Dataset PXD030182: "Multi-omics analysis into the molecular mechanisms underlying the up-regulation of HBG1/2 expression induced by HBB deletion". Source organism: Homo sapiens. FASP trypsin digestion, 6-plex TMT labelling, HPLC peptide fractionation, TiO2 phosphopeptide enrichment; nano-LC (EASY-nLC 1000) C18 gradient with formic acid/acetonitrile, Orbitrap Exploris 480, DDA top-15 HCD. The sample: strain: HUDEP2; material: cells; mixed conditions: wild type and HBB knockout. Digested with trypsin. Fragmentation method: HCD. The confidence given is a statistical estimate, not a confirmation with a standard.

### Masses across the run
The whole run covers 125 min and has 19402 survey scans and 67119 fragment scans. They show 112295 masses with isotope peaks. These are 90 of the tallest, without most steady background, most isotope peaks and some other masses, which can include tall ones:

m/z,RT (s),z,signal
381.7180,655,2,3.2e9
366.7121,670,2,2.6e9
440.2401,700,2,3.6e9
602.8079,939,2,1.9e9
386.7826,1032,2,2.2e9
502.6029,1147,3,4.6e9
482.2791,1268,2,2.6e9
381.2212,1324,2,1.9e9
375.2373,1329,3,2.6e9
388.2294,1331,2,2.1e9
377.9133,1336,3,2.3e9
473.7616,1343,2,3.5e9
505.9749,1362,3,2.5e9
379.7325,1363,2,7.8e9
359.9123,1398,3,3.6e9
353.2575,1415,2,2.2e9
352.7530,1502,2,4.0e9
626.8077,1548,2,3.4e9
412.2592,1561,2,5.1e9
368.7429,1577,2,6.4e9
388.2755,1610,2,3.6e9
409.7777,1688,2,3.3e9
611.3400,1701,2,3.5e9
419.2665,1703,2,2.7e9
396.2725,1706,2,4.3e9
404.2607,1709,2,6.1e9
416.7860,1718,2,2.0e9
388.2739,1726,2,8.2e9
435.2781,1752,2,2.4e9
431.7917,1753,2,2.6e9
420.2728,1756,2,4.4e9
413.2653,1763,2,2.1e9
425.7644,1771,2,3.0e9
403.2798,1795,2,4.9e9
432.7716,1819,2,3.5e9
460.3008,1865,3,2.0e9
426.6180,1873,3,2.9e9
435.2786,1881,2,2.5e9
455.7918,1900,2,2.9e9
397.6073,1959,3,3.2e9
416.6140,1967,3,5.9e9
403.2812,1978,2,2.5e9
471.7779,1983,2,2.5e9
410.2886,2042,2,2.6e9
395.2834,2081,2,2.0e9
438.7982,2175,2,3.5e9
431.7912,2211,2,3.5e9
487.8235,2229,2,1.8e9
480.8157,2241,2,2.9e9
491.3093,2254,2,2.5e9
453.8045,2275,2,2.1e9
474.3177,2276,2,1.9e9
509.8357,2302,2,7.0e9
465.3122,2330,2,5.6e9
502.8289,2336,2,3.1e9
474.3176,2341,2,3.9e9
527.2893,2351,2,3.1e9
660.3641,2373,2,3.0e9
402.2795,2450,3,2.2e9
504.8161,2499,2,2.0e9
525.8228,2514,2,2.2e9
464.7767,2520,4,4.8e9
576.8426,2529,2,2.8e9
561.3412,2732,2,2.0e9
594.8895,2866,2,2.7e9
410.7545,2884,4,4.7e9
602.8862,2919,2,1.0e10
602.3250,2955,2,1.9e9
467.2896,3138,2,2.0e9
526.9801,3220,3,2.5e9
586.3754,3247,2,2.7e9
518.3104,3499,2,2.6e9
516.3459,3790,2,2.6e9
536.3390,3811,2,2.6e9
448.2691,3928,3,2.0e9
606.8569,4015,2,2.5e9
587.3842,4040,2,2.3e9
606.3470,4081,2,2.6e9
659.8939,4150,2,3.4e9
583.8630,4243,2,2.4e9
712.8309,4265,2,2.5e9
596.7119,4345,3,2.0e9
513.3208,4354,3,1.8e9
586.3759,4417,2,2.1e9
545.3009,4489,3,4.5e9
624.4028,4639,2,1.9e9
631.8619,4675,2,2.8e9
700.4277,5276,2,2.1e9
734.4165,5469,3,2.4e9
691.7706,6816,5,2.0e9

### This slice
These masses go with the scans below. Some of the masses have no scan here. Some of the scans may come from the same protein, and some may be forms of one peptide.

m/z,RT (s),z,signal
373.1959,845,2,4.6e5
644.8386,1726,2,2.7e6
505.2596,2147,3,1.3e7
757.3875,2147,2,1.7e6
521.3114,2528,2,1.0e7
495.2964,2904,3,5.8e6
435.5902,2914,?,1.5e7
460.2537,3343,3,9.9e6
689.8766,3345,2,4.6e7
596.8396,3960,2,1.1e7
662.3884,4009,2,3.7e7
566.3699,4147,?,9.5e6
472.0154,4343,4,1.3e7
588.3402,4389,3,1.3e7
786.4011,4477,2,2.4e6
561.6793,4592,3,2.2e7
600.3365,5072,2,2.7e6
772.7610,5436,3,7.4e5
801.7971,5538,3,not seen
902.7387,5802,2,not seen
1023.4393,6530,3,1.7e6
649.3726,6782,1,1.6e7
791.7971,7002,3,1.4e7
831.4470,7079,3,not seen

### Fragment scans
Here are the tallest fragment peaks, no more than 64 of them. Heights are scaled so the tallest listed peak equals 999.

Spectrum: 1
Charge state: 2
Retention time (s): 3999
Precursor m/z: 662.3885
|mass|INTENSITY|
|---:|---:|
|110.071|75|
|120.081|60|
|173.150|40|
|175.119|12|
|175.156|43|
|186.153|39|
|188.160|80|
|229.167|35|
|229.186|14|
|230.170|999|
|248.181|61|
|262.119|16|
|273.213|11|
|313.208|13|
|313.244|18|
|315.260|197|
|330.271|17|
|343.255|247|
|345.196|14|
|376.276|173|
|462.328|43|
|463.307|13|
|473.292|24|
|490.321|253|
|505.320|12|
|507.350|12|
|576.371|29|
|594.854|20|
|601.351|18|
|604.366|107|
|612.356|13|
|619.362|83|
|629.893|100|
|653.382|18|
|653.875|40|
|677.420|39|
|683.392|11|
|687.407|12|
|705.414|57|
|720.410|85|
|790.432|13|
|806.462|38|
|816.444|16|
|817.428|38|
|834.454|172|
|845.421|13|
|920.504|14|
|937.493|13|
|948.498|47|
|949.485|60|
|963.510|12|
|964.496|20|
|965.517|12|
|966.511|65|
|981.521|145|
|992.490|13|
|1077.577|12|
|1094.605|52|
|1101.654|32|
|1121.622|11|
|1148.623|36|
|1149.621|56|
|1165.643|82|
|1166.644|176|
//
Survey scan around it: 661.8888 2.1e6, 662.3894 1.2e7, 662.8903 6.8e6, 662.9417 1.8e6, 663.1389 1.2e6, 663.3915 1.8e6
Identified fragments: 376.276 is y1+; 619.362 is y3+; 720.410 is y4+; 981.521 is y6+; 343.255 is b1+; 490.321 is b2+; 604.366 is b3+; 705.414 is b4+; 834.454 is b5+; 948.498 is b6+; 473.292 is y2-NH3+; 601.351 is y3-H2O+; 963.510 is y6-H2O+; 964.496 is y6-NH3+; 687.407 is b4-H2O+; 816.444 is b5-H2O+; 817.428 is b5-NH3+; 315.260 is a1+; 462.328 is a2+; 576.371 is a3+; 677.420 is a4+; 806.462 is a5+; 920.504 is a6+; 653.382 is precursor-H2O++; 653.875 is precursor-NH3++; 262.119 is int(FN); 120.081 is immonium F; 230.170 is cleaved tag
Top candidate: [TMT6plex]-LFNTENK[TMT6plex] [99%]
Protein: Isopentenyl-diphosphate Delta-isomerase 1 (IDI1, Q13907)

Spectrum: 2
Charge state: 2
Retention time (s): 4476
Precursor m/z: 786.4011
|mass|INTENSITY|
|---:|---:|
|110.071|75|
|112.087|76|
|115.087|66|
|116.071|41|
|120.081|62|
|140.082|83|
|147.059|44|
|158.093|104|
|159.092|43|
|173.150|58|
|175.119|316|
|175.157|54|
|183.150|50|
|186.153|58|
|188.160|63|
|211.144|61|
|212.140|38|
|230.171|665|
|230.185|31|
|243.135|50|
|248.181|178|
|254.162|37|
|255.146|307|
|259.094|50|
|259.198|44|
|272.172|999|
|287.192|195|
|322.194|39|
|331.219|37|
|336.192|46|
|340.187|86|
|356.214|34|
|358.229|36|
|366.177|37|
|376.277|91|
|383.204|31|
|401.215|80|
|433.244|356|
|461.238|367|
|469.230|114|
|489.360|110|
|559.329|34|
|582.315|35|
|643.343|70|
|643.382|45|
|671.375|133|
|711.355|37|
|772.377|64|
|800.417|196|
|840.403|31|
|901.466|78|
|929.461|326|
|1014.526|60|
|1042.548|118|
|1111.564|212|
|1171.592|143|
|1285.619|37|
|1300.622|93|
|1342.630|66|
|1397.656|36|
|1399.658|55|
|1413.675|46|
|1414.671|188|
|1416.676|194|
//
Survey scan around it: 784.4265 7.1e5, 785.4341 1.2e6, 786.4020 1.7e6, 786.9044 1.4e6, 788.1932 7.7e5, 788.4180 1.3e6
Identified fragments: 175.119 is y1+; 272.172 is y2+; 401.215 is y3+; 643.343 is y5+; 772.377 is y6+; 1111.564 is y9+; 1285.619 is y10+; 287.192 is b1+; 461.238 is b2+; 671.375 is b4+; 800.417 is b5+; 929.461 is b6+; 1042.548 is b7+; 1171.592 is b8+; 1300.622 is b9+; 158.093 is y1-NH3+; 254.162 is y2-H2O+; 255.146 is y2-NH3+; 383.204 is y3-H2O+; 259.198 is a1+; 433.244 is a2+; 643.382 is a4+; 901.466 is a6+; 183.150 is int(PL-CO); 211.144 is int(PL); 243.135 is int(LE); 259.094 is int(EE); 340.187 is int(PLE); 469.230 is int(PLEE); 582.315 is int(PLEEL); 711.355 is int(PLEELE); 112.087 is immonium R-NH3; 230.171 is cleaved tag
Top candidate: [+229.1629]-GC[+71.0371]PLEELEEPR [90%]
Protein: Integrin beta-7 (ITGB7, P26010)

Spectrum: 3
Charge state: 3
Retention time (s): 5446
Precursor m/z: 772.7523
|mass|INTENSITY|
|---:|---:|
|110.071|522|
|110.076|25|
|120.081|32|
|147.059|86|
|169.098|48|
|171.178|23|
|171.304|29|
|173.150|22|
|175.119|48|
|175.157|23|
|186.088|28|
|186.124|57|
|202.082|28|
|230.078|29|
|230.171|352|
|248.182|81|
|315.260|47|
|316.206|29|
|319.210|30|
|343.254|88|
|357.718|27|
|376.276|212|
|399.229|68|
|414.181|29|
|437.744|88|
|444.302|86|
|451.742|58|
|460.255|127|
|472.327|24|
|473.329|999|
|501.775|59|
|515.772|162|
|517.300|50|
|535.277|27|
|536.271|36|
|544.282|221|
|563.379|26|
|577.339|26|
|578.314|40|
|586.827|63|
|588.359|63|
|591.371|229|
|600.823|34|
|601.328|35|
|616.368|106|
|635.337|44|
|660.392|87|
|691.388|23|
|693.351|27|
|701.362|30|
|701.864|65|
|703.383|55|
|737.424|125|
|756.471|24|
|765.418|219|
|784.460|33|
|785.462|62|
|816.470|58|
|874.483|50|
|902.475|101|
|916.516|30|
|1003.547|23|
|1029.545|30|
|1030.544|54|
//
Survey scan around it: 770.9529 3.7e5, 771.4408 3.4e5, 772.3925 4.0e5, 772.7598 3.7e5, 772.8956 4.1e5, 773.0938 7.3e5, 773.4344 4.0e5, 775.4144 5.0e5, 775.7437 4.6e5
Identified fragments: 376.276 is y1+; 473.329 is y2+; 588.359 is y3+; 703.383 is y4+; 816.470 is y5+; 343.254 is b1+; 444.302 is b2+; 591.371 is b3+; 765.418 is b4+; 902.475 is b5+; 451.742 is b5++; 1030.544 is b6+; 515.772 is b6++; 544.282 is b7++; 600.823 is b8++; 701.362 is b10++; 535.277 is b7-H2O++; 635.337 is b9-H2O++; 315.260 is a1+; 563.379 is a3+; 737.424 is a4+; 874.483 is a5+; 186.088 is int(QG); 202.082 is int(SN); 110.071 is immonium H; 120.081 is immonium F; 230.171 is cleaved tag; 601.328 is b8++ iso1
Top candidate: [+229.1629]-LTFC[+71.0371]HQGLSNVLDDPK[+229.1629] [90%]
Protein: Dipeptidyl peptidase 9 (DPP9, Q86TI2)

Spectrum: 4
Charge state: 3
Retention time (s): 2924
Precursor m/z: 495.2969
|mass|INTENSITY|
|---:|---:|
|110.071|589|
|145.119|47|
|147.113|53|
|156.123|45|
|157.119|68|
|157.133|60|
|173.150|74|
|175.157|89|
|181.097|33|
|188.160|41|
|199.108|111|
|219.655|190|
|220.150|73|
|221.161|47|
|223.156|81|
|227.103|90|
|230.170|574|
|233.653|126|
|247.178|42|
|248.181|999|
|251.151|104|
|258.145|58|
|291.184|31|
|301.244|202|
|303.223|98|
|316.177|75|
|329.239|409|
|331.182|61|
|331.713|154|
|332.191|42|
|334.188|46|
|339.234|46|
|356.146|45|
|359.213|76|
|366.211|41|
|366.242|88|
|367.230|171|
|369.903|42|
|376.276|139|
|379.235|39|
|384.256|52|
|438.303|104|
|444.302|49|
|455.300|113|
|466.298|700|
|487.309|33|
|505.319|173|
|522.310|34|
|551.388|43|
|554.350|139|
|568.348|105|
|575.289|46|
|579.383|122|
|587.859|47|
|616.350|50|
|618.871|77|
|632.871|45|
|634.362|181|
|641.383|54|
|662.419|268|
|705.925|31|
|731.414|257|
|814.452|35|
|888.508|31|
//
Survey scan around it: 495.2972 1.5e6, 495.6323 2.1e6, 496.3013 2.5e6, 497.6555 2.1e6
Identified fragments: none
Top candidate: no peptide assigned

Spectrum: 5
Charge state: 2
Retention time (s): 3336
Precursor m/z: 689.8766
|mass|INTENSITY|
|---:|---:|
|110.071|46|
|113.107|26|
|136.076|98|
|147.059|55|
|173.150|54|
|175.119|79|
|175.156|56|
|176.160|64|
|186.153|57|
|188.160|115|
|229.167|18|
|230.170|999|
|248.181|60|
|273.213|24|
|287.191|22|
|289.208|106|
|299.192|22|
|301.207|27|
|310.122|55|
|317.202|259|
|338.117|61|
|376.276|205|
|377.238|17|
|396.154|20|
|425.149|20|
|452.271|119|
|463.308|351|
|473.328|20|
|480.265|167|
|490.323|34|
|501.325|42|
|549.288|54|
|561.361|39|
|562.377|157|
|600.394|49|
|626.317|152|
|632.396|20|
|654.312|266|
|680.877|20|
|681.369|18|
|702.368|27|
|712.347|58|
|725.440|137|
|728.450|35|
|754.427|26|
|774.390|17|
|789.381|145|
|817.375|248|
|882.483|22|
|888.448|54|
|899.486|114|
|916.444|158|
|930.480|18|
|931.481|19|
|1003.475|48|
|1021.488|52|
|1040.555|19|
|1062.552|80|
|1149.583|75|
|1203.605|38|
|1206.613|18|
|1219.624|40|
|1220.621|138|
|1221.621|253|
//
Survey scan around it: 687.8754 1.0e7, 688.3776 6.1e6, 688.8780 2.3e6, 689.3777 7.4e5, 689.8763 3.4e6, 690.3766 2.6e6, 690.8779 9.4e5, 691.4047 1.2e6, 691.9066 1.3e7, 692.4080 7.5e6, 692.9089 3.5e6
Identified fragments: 376.276 is y1+; 463.308 is y2+; 562.377 is y3+; 725.440 is y4+; 899.486 is y5+; 1062.552 is y6+; 317.202 is b1+; 480.265 is b2+; 654.312 is b3+; 817.375 is b4+; 916.444 is b5+; 1003.475 is b6+; 289.208 is a1+; 452.271 is a2+; 626.317 is a3+; 789.381 is a4+; 888.448 is a5+; 680.877 is precursor-H2O++; 681.369 is precursor-NH3++; 310.122 is int(YC[+71.0371]-CO); 338.117 is int(YC[+71.0371]); 136.076 is immonium Y; 230.170 is cleaved tag
Top candidate: [+229.1629]-SYC[+71.0371]YVSK[+229.1629] [90%]
Protein: Isopentenyl-diphosphate Delta-isomerase 1 (IDI1, Q13907)

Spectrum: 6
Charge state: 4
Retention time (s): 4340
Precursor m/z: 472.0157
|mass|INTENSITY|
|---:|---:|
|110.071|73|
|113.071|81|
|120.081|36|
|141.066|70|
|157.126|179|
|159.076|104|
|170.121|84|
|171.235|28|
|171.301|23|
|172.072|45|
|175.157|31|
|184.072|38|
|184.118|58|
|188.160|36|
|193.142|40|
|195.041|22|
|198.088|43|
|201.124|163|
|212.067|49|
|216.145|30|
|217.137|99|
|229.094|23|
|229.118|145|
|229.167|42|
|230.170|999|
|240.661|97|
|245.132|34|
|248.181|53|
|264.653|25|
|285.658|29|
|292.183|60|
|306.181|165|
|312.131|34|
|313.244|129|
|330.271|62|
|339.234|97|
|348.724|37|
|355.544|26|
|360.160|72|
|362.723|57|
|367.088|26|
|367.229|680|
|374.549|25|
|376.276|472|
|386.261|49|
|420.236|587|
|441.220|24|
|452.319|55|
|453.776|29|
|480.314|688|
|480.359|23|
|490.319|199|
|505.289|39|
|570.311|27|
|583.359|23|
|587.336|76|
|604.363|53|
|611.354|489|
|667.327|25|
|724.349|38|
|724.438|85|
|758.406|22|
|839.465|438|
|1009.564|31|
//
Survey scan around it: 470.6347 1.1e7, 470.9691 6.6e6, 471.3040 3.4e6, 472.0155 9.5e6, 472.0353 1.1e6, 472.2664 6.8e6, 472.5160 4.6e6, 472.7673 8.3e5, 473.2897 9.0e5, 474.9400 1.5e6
Identified fragments: 376.276 is y1+; 490.319 is y2+; 604.363 is y3+; 367.229 is b1+; 184.118 is b1++; 480.314 is b2+; 240.661 is b2++; 611.354 is b3+; 306.181 is b3++; 724.438 is b4+; 362.723 is b4++; 839.465 is b5+; 420.236 is b5++; 1009.564 is b7+; 505.289 is b7++; 587.336 is y3-NH3+; 758.406 is y5-NH3+; 339.234 is a1+; 452.319 is a2+; 583.359 is a3+; 141.066 is int(GT-H2O); 159.076 is int(GT); 172.072 is int(GN); 201.124 is int(ID-CO); 217.137 is int(IM-CO); 229.094 is int(NN); 229.118 is int(ID); 245.132 is int(IM); 360.160 is int(MID); 110.071 is immonium H; 230.170 is cleaved tag
Top candidate: [TMT6plex]-HIMIDLGTGNNNK[TMT6plex] [99%]
Protein: Thioredoxin-like protein 4A (TXNL4A, P83876)

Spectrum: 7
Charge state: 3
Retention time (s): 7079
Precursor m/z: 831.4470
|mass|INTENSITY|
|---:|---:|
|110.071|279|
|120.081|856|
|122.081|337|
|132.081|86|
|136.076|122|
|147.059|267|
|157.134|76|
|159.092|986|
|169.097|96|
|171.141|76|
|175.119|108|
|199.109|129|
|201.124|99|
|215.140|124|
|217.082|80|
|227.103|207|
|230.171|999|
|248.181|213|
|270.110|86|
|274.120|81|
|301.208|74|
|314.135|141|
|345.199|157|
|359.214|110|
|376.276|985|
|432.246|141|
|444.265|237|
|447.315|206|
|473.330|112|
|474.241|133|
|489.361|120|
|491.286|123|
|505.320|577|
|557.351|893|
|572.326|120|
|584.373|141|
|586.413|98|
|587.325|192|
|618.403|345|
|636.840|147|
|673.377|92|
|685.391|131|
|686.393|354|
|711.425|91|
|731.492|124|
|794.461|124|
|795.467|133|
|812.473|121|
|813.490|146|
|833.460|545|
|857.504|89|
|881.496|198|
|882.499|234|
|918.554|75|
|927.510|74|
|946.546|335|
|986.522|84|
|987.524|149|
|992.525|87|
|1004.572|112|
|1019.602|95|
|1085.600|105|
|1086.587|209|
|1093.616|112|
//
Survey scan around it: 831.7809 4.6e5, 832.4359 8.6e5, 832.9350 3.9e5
Identified fragments: none
Top candidate: unknown

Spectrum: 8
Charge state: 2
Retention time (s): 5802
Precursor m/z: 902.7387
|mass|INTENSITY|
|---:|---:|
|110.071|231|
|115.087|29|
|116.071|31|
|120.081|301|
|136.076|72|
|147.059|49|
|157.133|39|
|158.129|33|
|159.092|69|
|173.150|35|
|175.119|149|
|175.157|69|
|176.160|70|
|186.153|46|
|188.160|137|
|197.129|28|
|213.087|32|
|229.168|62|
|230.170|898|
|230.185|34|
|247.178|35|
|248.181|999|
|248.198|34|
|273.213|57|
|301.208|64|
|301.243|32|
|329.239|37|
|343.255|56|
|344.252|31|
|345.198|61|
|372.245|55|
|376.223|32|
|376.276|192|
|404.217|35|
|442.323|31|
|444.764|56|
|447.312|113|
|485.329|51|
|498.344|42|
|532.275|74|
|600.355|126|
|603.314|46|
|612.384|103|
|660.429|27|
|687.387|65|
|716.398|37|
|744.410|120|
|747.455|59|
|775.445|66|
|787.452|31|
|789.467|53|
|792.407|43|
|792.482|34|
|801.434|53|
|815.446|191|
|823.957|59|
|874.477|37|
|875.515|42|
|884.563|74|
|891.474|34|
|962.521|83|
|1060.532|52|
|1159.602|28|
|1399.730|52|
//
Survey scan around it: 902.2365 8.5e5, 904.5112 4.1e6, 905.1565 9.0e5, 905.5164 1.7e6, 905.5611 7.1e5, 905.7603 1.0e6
Identified fragments: none
Top candidate: unassigned

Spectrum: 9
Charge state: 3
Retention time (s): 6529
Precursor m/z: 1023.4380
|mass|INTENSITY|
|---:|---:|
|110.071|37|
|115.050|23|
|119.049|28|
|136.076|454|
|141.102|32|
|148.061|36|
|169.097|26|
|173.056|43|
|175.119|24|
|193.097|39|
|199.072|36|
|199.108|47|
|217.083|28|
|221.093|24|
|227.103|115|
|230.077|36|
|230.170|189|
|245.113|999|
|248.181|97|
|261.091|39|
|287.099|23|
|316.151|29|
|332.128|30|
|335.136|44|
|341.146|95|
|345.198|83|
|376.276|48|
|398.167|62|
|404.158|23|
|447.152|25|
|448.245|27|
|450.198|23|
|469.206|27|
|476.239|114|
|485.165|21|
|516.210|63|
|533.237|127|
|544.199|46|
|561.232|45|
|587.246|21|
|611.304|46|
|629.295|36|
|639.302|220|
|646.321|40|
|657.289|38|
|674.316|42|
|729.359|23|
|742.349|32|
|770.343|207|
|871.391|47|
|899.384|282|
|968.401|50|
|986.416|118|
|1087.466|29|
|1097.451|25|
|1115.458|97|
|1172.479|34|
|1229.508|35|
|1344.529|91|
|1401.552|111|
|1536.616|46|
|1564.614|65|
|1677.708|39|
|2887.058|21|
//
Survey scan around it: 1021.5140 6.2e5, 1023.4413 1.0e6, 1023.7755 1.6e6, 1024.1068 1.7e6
Identified fragments: 148.061 is y1+; 245.113 is y2+; 316.151 is y3+; 345.198 is b1+; 476.239 is b2+; 639.302 is b3+; 770.343 is b4+; 899.384 is b5+; 986.416 is b6+; 1115.458 is b7+; 1172.479 is b8+; 1229.508 is b9+; 1344.529 is b10+; 1401.552 is b11+; 1564.614 is b12+; 1677.708 is b13+; 227.103 is y2-H2O+; 742.349 is y7-H2O+; 968.401 is b6-H2O+; 1097.451 is b7-H2O+; 448.245 is a2+; 611.304 is a3+; 871.391 is a5+; 1087.466 is a7+; 1536.616 is a12+; 115.050 is int(GG); 141.102 is int(AP-CO); 169.097 is int(AP); 173.056 is int(GD); 193.097 is int(GY-CO); 199.072 is int(ES-H2O); 217.083 is int(ES); 221.093 is int(GY); 230.077 is int(GGD); 261.091 is int(ME); 287.099 is int(GGDG); 332.128 is int(MEA); 335.136 is int(NGY); 341.146 is int(PEN); 398.167 is int(PENG); 561.232 is int(PENGY); 674.316 is int(PENGYL); 136.076 is immonium Y; 230.170 is cleaved tag
Top candidate: [TMT6plex]-DMYMESEGGDGYLAPENGYLMEAAPE [99%]
Protein: U1 small nuclear ribonucleoprotein 70 kDa (SNRNP70, P08621)

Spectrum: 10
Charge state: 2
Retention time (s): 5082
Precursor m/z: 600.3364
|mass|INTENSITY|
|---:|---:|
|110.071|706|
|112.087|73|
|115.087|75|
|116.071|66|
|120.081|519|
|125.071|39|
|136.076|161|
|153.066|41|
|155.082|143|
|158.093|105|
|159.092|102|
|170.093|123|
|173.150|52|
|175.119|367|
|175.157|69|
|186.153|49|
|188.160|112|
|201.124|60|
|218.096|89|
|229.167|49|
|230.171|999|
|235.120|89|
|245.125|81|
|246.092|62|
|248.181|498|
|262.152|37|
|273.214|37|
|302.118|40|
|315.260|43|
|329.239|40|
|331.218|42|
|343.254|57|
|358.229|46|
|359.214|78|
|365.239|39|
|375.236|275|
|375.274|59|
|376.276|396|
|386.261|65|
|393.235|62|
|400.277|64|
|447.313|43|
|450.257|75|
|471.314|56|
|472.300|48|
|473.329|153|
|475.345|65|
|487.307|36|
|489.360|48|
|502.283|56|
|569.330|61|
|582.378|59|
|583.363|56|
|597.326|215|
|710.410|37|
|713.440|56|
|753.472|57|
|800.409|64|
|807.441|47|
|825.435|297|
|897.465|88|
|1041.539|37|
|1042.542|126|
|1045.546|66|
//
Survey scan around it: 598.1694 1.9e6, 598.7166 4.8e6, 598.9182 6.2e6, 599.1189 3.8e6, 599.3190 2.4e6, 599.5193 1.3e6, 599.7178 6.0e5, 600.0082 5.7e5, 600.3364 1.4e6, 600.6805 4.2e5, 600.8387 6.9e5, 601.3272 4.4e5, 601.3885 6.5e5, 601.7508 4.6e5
Identified fragments: 175.119 is y1+; 262.152 is y2+; 375.236 is y3+; 807.441 is y7+; 393.235 is b1+; 450.257 is b2+; 597.326 is b3+; 710.410 is b4+; 825.435 is b5+; 158.093 is y1-NH3+; 245.125 is y2-NH3+; 365.239 is a1+; 569.330 is a3+; 112.087 is immonium R-NH3; 120.081 is immonium F; 136.076 is immonium Y; 230.171 is cleaved tag
Top candidate: [TMT6plex]-YGFIDLSR [99%]
Protein: Dipeptidyl peptidase 9 (DPP9, Q86TI2)

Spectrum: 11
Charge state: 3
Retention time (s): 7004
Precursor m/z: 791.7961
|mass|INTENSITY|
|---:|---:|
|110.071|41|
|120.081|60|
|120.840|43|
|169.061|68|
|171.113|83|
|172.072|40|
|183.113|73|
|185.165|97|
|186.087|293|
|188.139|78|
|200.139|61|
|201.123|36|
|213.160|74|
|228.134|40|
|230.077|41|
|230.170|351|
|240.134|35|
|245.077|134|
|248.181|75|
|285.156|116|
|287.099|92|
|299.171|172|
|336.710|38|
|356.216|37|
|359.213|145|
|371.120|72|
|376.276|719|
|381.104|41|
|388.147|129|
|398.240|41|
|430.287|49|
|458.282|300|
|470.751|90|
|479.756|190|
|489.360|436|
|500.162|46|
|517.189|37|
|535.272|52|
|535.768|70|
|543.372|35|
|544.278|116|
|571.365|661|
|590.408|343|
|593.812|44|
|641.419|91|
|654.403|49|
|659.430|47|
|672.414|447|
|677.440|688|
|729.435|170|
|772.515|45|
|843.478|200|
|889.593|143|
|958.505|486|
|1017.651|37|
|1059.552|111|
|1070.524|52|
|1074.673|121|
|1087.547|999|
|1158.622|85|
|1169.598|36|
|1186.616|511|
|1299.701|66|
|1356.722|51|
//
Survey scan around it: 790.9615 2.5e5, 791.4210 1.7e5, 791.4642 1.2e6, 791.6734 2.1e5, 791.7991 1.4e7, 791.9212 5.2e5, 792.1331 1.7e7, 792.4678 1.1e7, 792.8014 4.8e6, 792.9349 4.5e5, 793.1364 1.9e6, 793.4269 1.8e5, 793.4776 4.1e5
Identified fragments: 376.276 is y1+; 489.360 is y2+; 590.408 is y3+; 677.440 is y4+; 889.593 is y6+; 1017.651 is y7+; 1074.673 is y8+; 359.213 is b1+; 458.282 is b2+; 571.365 is b3+; 672.414 is b4+; 729.435 is b5+; 843.478 is b6+; 958.505 is b7+; 1087.547 is b8+; 1186.616 is b9+; 1299.701 is b10+; 1356.722 is b11+; 659.430 is y4-H2O+; 772.515 is y5-H2O+; 654.403 is b4-H2O+; 1070.524 is b8-NH3+; 1169.598 is b9-NH3+; 430.287 is a2+; 543.372 is a3+; 1059.552 is a8+; 1158.622 is a9+; 171.113 is int(IG); 172.072 is int(GN); 183.113 is int(LS-H2O); 185.165 is int(VL-CO); 186.087 is int(GQ); 200.139 is int(QV-CO); 201.123 is int(LS); 213.160 is int(VL); 228.134 is int(QV); 230.077 is int(ND); 245.077 is int(DE); 285.156 is int(GQV); 287.099 is int(GND); 299.171 is int(IGQ); 388.147 is int(TGND); 398.240 is int(VIGQ); 230.170 is cleaved tag
Top candidate: [TMT6plex]-EVLTGNDEVIGQVLSTLK[TMT6plex] [99%]
Protein: V-type proton ATPase subunit S1 (ATP6AP1, Q15904)

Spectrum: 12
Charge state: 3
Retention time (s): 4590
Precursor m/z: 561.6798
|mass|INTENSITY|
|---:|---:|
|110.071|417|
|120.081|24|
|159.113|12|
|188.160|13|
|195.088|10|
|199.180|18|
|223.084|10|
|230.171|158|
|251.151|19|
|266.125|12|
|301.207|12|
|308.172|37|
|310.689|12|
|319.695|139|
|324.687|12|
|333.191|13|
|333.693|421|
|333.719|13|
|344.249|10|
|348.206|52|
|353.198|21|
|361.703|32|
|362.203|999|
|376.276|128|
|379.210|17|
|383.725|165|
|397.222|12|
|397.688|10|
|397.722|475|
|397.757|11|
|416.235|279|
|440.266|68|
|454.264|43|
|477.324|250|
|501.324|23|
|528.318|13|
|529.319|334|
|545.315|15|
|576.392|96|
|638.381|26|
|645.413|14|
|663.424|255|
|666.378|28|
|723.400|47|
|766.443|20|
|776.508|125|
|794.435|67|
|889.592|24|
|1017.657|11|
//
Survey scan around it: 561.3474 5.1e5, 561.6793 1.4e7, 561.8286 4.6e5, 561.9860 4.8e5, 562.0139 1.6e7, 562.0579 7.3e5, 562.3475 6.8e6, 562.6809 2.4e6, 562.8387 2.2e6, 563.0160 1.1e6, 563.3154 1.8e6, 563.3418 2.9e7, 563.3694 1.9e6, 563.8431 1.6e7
Identified fragments: 376.276 is y1+; 477.324 is y2+; 576.392 is y3+; 663.424 is y4+; 776.508 is y5+; 889.592 is y6+; 1017.657 is y8+; 301.207 is b1+; 416.235 is b2+; 529.319 is b3+; 666.378 is b4+; 333.693 is b4++; 723.400 is b5+; 362.203 is b5++; 794.435 is b6+; 397.722 is b6++; 454.264 is b7++; 645.413 is y4-H2O+; 324.687 is b4-H2O++; 353.198 is b5-H2O++; 545.315 is b9-H2O++; 501.324 is a3+; 638.381 is a4+; 766.443 is a6+; 195.088 is int(HG); 251.151 is int(LH); 266.125 is int(HGA); 308.172 is int(LHG); 379.210 is int(LHGA); 110.071 is immonium H; 230.171 is cleaved tag
Top candidate: [TMT6plex]-ADLHGAIISVTK[TMT6plex] [99%]
Protein: Ribonuclease P protein subunit p29 (POP4, O95707)

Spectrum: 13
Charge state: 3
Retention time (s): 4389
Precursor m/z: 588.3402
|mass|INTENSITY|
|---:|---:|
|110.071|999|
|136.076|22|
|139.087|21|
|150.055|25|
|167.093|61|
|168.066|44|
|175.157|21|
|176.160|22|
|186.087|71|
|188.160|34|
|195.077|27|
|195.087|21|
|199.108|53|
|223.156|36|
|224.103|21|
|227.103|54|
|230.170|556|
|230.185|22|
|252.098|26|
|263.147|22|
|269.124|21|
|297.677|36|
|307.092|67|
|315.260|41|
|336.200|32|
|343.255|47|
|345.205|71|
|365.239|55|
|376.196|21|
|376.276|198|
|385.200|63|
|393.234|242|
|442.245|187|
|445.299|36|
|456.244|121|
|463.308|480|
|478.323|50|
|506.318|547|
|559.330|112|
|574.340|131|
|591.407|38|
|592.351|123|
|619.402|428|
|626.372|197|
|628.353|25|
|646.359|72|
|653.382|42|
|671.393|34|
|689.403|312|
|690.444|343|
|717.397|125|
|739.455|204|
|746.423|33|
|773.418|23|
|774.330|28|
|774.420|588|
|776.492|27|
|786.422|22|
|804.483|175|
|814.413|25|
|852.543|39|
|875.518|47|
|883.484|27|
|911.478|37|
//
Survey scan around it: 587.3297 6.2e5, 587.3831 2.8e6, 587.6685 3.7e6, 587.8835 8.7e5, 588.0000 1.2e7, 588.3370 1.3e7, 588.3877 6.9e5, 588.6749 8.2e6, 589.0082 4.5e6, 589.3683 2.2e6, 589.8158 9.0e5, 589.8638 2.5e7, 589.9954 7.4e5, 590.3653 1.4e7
Identified fragments: 376.276 is y1+; 463.308 is y2+; 626.372 is y3+; 739.455 is y4+; 852.543 is y5+; 343.255 is b1+; 559.330 is b3+; 646.359 is b4+; 717.397 is b5+; 774.420 is b6+; 911.478 is b7+; 456.244 is b7++; 445.299 is y2-H2O+; 628.353 is b4-H2O+; 315.260 is a1+; 689.403 is a5+; 746.423 is a6+; 883.484 is a7+; 167.093 is int(GH-CO); 195.087 is int(GH); 110.071 is immonium H; 136.076 is immonium Y; 230.170 is cleaved tag
Top candidate: [TMT6plex]-ITDSAGHILYSK[TMT6plex] [99%]
Protein: Transmembrane emp24 domain-containing protein 10 (TMED10, P49755)

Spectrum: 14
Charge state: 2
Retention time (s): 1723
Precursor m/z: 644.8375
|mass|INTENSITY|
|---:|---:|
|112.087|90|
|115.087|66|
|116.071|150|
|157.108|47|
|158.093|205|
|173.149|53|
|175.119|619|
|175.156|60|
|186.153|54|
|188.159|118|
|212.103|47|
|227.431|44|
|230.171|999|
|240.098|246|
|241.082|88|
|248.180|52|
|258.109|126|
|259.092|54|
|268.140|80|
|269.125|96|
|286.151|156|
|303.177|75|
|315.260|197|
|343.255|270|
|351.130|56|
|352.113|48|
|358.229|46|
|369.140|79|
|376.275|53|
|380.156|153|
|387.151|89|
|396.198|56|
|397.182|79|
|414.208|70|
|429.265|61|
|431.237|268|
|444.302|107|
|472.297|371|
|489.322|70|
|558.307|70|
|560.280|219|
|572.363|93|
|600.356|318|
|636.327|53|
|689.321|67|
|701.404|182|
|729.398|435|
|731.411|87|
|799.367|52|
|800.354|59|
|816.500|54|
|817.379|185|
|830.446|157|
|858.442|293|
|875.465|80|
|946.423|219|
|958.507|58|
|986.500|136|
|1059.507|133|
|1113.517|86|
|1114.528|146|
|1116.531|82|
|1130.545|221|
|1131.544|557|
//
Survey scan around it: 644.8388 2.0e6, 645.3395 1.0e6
Identified fragments: 175.119 is y1+; 303.177 is y2+; 431.237 is y3+; 560.280 is y4+; 689.321 is y5+; 817.379 is y6+; 946.423 is y7+; 343.255 is b1+; 472.297 is b2+; 600.356 is b3+; 729.398 is b4+; 858.442 is b5+; 986.500 is b6+; 157.108 is y1-H2O+; 158.093 is y1-NH3+; 286.151 is y2-NH3+; 414.208 is y3-NH3+; 799.367 is y6-H2O+; 800.354 is y6-NH3+; 315.260 is a1+; 444.302 is a2+; 572.363 is a3+; 701.404 is a4+; 830.446 is a5+; 958.507 is a6+; 636.327 is precursor-NH3++; 240.098 is int(EQ-H2O); 241.082 is int(EE-H2O); 258.109 is int(EQ); 259.092 is int(EE); 369.140 is int(EQE-H2O); 387.151 is int(EQE); 112.087 is immonium R-NH3; 230.171 is cleaved tag
Top candidate: [TMT6plex]-LEQEEQQR [99%]
Protein: Mitochondrial import inner membrane translocase subunit TIM50 (TIMM50, Q3ZCQ8)

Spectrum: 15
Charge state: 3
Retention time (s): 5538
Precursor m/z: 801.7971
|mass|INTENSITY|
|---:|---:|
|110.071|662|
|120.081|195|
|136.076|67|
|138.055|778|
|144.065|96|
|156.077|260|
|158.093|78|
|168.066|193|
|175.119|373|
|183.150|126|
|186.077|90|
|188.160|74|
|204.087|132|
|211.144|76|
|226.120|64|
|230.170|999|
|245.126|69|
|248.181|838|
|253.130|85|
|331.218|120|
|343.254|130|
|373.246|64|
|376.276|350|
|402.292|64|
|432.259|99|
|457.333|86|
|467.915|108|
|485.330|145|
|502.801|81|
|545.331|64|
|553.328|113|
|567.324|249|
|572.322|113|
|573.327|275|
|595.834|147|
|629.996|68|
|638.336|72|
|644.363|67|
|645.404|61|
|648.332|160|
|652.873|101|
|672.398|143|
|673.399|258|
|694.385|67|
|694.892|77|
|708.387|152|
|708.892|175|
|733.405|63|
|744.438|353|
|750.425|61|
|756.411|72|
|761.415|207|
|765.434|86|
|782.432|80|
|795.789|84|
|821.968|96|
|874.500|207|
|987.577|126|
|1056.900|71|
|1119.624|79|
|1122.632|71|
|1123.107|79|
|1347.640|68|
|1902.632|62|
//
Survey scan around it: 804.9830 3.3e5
Identified fragments: 175.119 is y1+; 432.259 is y4+; 648.332 is y6+; 761.415 is y7+; 874.500 is y8+; 987.577 is y9+; 502.801 is b5++; 567.324 is b6++; 595.834 is b7++; 644.363 is b8++; 708.387 is b9++; 158.093 is y1-NH3+; 245.126 is y2-NH3+; 230.170 is cleaved tag; 708.892 is b9++ iso1
Top candidate: [TMT6plex]-K[TMT6plex]TMQGEGPQLLLSEAVSR selected as M+1 [75%] or [TMT6plex]-K[TMT6plex]TMQGEGPQ[Deamidated]LLLSEAVSR [15%]
The 1 Da shift has two readings: isotope or deamidation.
Protein: Large proline-rich protein BAG6 (BAG6, P46379)

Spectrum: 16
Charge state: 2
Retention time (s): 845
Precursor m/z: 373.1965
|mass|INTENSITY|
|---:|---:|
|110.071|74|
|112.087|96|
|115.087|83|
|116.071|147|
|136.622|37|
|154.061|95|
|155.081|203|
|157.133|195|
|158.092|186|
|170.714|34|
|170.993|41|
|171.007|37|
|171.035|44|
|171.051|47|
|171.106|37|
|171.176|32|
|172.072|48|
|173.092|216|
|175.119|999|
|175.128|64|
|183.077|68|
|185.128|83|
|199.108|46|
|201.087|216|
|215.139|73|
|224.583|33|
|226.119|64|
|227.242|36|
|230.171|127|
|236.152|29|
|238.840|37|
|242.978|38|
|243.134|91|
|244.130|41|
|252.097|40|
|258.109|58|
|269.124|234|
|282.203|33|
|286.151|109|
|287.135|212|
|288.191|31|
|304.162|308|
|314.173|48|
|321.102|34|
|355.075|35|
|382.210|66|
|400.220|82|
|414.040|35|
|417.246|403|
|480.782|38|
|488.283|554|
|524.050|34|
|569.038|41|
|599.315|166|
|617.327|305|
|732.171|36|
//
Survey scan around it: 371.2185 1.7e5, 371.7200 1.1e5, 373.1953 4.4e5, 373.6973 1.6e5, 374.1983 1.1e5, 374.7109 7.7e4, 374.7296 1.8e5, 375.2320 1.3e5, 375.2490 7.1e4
Identified fragments: none
Top candidate: none found

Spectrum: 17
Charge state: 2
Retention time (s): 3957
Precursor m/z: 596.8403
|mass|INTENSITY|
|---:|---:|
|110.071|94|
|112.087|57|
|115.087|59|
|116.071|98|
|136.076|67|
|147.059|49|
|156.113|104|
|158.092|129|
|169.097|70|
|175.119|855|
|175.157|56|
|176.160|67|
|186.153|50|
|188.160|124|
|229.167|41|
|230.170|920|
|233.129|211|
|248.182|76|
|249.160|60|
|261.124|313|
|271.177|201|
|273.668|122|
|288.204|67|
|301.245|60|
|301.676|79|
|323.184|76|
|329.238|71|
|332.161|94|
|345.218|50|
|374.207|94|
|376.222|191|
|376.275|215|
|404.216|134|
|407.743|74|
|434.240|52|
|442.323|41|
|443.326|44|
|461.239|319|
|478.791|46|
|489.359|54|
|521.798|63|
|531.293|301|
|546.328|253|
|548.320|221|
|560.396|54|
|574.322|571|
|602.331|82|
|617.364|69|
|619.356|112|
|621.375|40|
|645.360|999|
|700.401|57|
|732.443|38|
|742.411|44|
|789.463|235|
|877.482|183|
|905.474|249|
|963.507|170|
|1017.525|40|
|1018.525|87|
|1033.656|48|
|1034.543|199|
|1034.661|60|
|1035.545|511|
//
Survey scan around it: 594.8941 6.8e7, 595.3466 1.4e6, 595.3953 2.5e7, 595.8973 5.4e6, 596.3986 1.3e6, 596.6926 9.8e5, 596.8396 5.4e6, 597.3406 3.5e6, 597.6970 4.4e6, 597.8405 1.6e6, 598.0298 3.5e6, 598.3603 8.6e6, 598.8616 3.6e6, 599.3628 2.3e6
Identified fragments: 175.119 is y1+; 288.204 is y2+; 548.320 is y4+; 619.356 is y5+; 732.443 is y6+; 789.463 is y7+; 404.216 is b1+; 461.239 is b2+; 574.322 is b3+; 645.360 is b4+; 742.411 is b5+; 905.474 is b6+; 158.092 is y1-NH3+; 271.177 is y2-NH3+; 434.240 is y3-NH3+; 531.293 is y4-NH3+; 602.331 is y5-NH3+; 376.222 is a1+; 546.328 is a3+; 617.364 is a4+; 877.482 is a6+; 169.097 is int(AP); 233.129 is int(PY-CO); 261.124 is int(PY); 332.161 is int(APY); 374.207 is int(PYI); 112.087 is immonium R-NH3; 136.076 is immonium Y; 230.170 is cleaved tag
Top candidate: [+229.1629]-C[+71.0371]GIAPYIR [90%]
Protein: U1 small nuclear ribonucleoprotein 70 kDa (SNRNP70, P08621)

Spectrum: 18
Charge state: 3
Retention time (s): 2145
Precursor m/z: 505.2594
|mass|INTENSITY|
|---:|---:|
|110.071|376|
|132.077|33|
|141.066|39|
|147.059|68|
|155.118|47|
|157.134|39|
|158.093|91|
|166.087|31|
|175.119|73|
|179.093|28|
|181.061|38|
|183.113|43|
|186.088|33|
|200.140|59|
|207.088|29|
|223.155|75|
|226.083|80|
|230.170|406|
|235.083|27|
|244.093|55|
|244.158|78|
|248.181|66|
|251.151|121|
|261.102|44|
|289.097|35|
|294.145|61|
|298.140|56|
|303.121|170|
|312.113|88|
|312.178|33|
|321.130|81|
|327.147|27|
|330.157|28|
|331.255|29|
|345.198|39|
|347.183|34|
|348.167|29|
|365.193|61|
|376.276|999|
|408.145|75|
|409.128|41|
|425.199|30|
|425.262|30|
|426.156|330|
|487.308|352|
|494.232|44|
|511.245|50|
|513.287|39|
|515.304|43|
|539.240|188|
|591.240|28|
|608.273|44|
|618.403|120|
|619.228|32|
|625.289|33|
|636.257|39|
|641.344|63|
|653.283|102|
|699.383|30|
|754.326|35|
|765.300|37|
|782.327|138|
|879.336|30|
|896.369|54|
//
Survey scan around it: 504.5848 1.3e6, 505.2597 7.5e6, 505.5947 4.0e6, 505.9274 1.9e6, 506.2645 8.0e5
Identified fragments: 376.276 is y1+; 618.403 is y3+; 289.097 is b2+; 426.156 is b3+; 539.240 is b4+; 653.283 is b5+; 327.147 is b5++; 782.327 is b6+; 896.369 is b7+; 487.308 is y2-H2O+; 244.158 is y2-H2O++; 408.145 is b3-H2O+; 409.128 is b3-NH3+; 636.257 is b5-NH3+; 765.300 is b6-NH3+; 879.336 is b7-NH3+; 261.102 is a2+; 511.245 is a4+; 625.289 is a5+; 754.326 is a6+; 223.155 is int(HL-CO); 226.083 is int(NE-H2O); 244.093 is int(NE); 251.151 is int(HL); 312.113 is int(C[+71.0371]H); 365.193 is int(HLN); 425.199 is int(C[+71.0371]HL); 110.071 is immonium H; 230.170 is cleaved tag
Top candidate: NC[+71.0371]HLNENIEK[+229.1629] [90%]
Protein: Isopentenyl-diphosphate Delta-isomerase 1 (IDI1, Q13907) (or a close relative)

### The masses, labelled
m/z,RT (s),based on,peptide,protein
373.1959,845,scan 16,unlabelled,-
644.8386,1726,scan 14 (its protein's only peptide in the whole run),[TMT6plex]-LEQEEQQR,TIMM50 (rests on one peptide)
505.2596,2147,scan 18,NC[+71.0371]HLNENIEK[+229.1629],IDI1 (or a close relative)
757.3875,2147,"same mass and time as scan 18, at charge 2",NC[+71.0371]HLNENIEK[+229.1629],IDI1 (or a close relative)
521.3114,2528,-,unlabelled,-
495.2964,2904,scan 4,unlabelled,-
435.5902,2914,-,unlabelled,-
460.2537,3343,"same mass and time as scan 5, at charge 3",[+229.1629]-SYC[+71.0371]YVSK[+229.1629],IDI1
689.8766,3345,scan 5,[+229.1629]-SYC[+71.0371]YVSK[+229.1629],IDI1
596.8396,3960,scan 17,[+229.1629]-C[+71.0371]GIAPYIR,SNRNP70
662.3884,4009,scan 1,[TMT6plex]-LFNTENK[TMT6plex],IDI1
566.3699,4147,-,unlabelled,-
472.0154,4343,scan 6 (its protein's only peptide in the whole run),[TMT6plex]-HIMIDLGTGNNNK[TMT6plex],TXNL4A (rests on one peptide)
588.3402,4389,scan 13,[TMT6plex]-ITDSAGHILYSK[TMT6plex],TMED10
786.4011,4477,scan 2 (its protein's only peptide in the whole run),[+229.1629]-GC[+71.0371]PLEELEEPR,ITGB7 (rests on one peptide)
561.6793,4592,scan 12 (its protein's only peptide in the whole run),[TMT6plex]-ADLHGAIISVTK[TMT6plex],POP4 (rests on one peptide)
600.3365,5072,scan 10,[TMT6plex]-YGFIDLSR,DPP9
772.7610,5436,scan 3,[+229.1629]-LTFC[+71.0371]HQGLSNVLDDPK[+229.1629],DPP9
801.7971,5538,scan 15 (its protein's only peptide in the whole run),[TMT6plex]-K[TMT6plex]TMQGEGPQLLLSEAVSR selected as M+1 (uncertain),BAG6 (rests on one peptide)
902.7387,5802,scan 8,unlabelled,-
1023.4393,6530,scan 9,[TMT6plex]-DMYMESEGGDGYLAPENGYLMEAAPE,SNRNP70
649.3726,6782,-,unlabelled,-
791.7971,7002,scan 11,[TMT6plex]-EVLTGNDEVIGQVLSTLK[TMT6plex],ATP6AP1
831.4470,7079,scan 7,unlabelled,-

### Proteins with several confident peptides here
- Scans 1, 5 and 18: 3 peptides of Isopentenyl-diphosphate Delta-isomerase 1 (IDI1, Q13907). These scans cover residues 38-47, 58-64 and 170-176 of its 227 residues. 1 of the peptides could also come from a close relative.
- Scans 3 and 10: 2 peptides of Dipeptidyl peptidase 9 (DPP9, Q86TI2). These scans cover residues 222-237 and 716-723 of its 863 residues.
- Scans 9 and 17: 2 peptides of U1 small nuclear ribonucleoprotein 70 kDa (SNRNP70, P08621). These scans cover residues 39-46 and 412-437 of its 437 residues.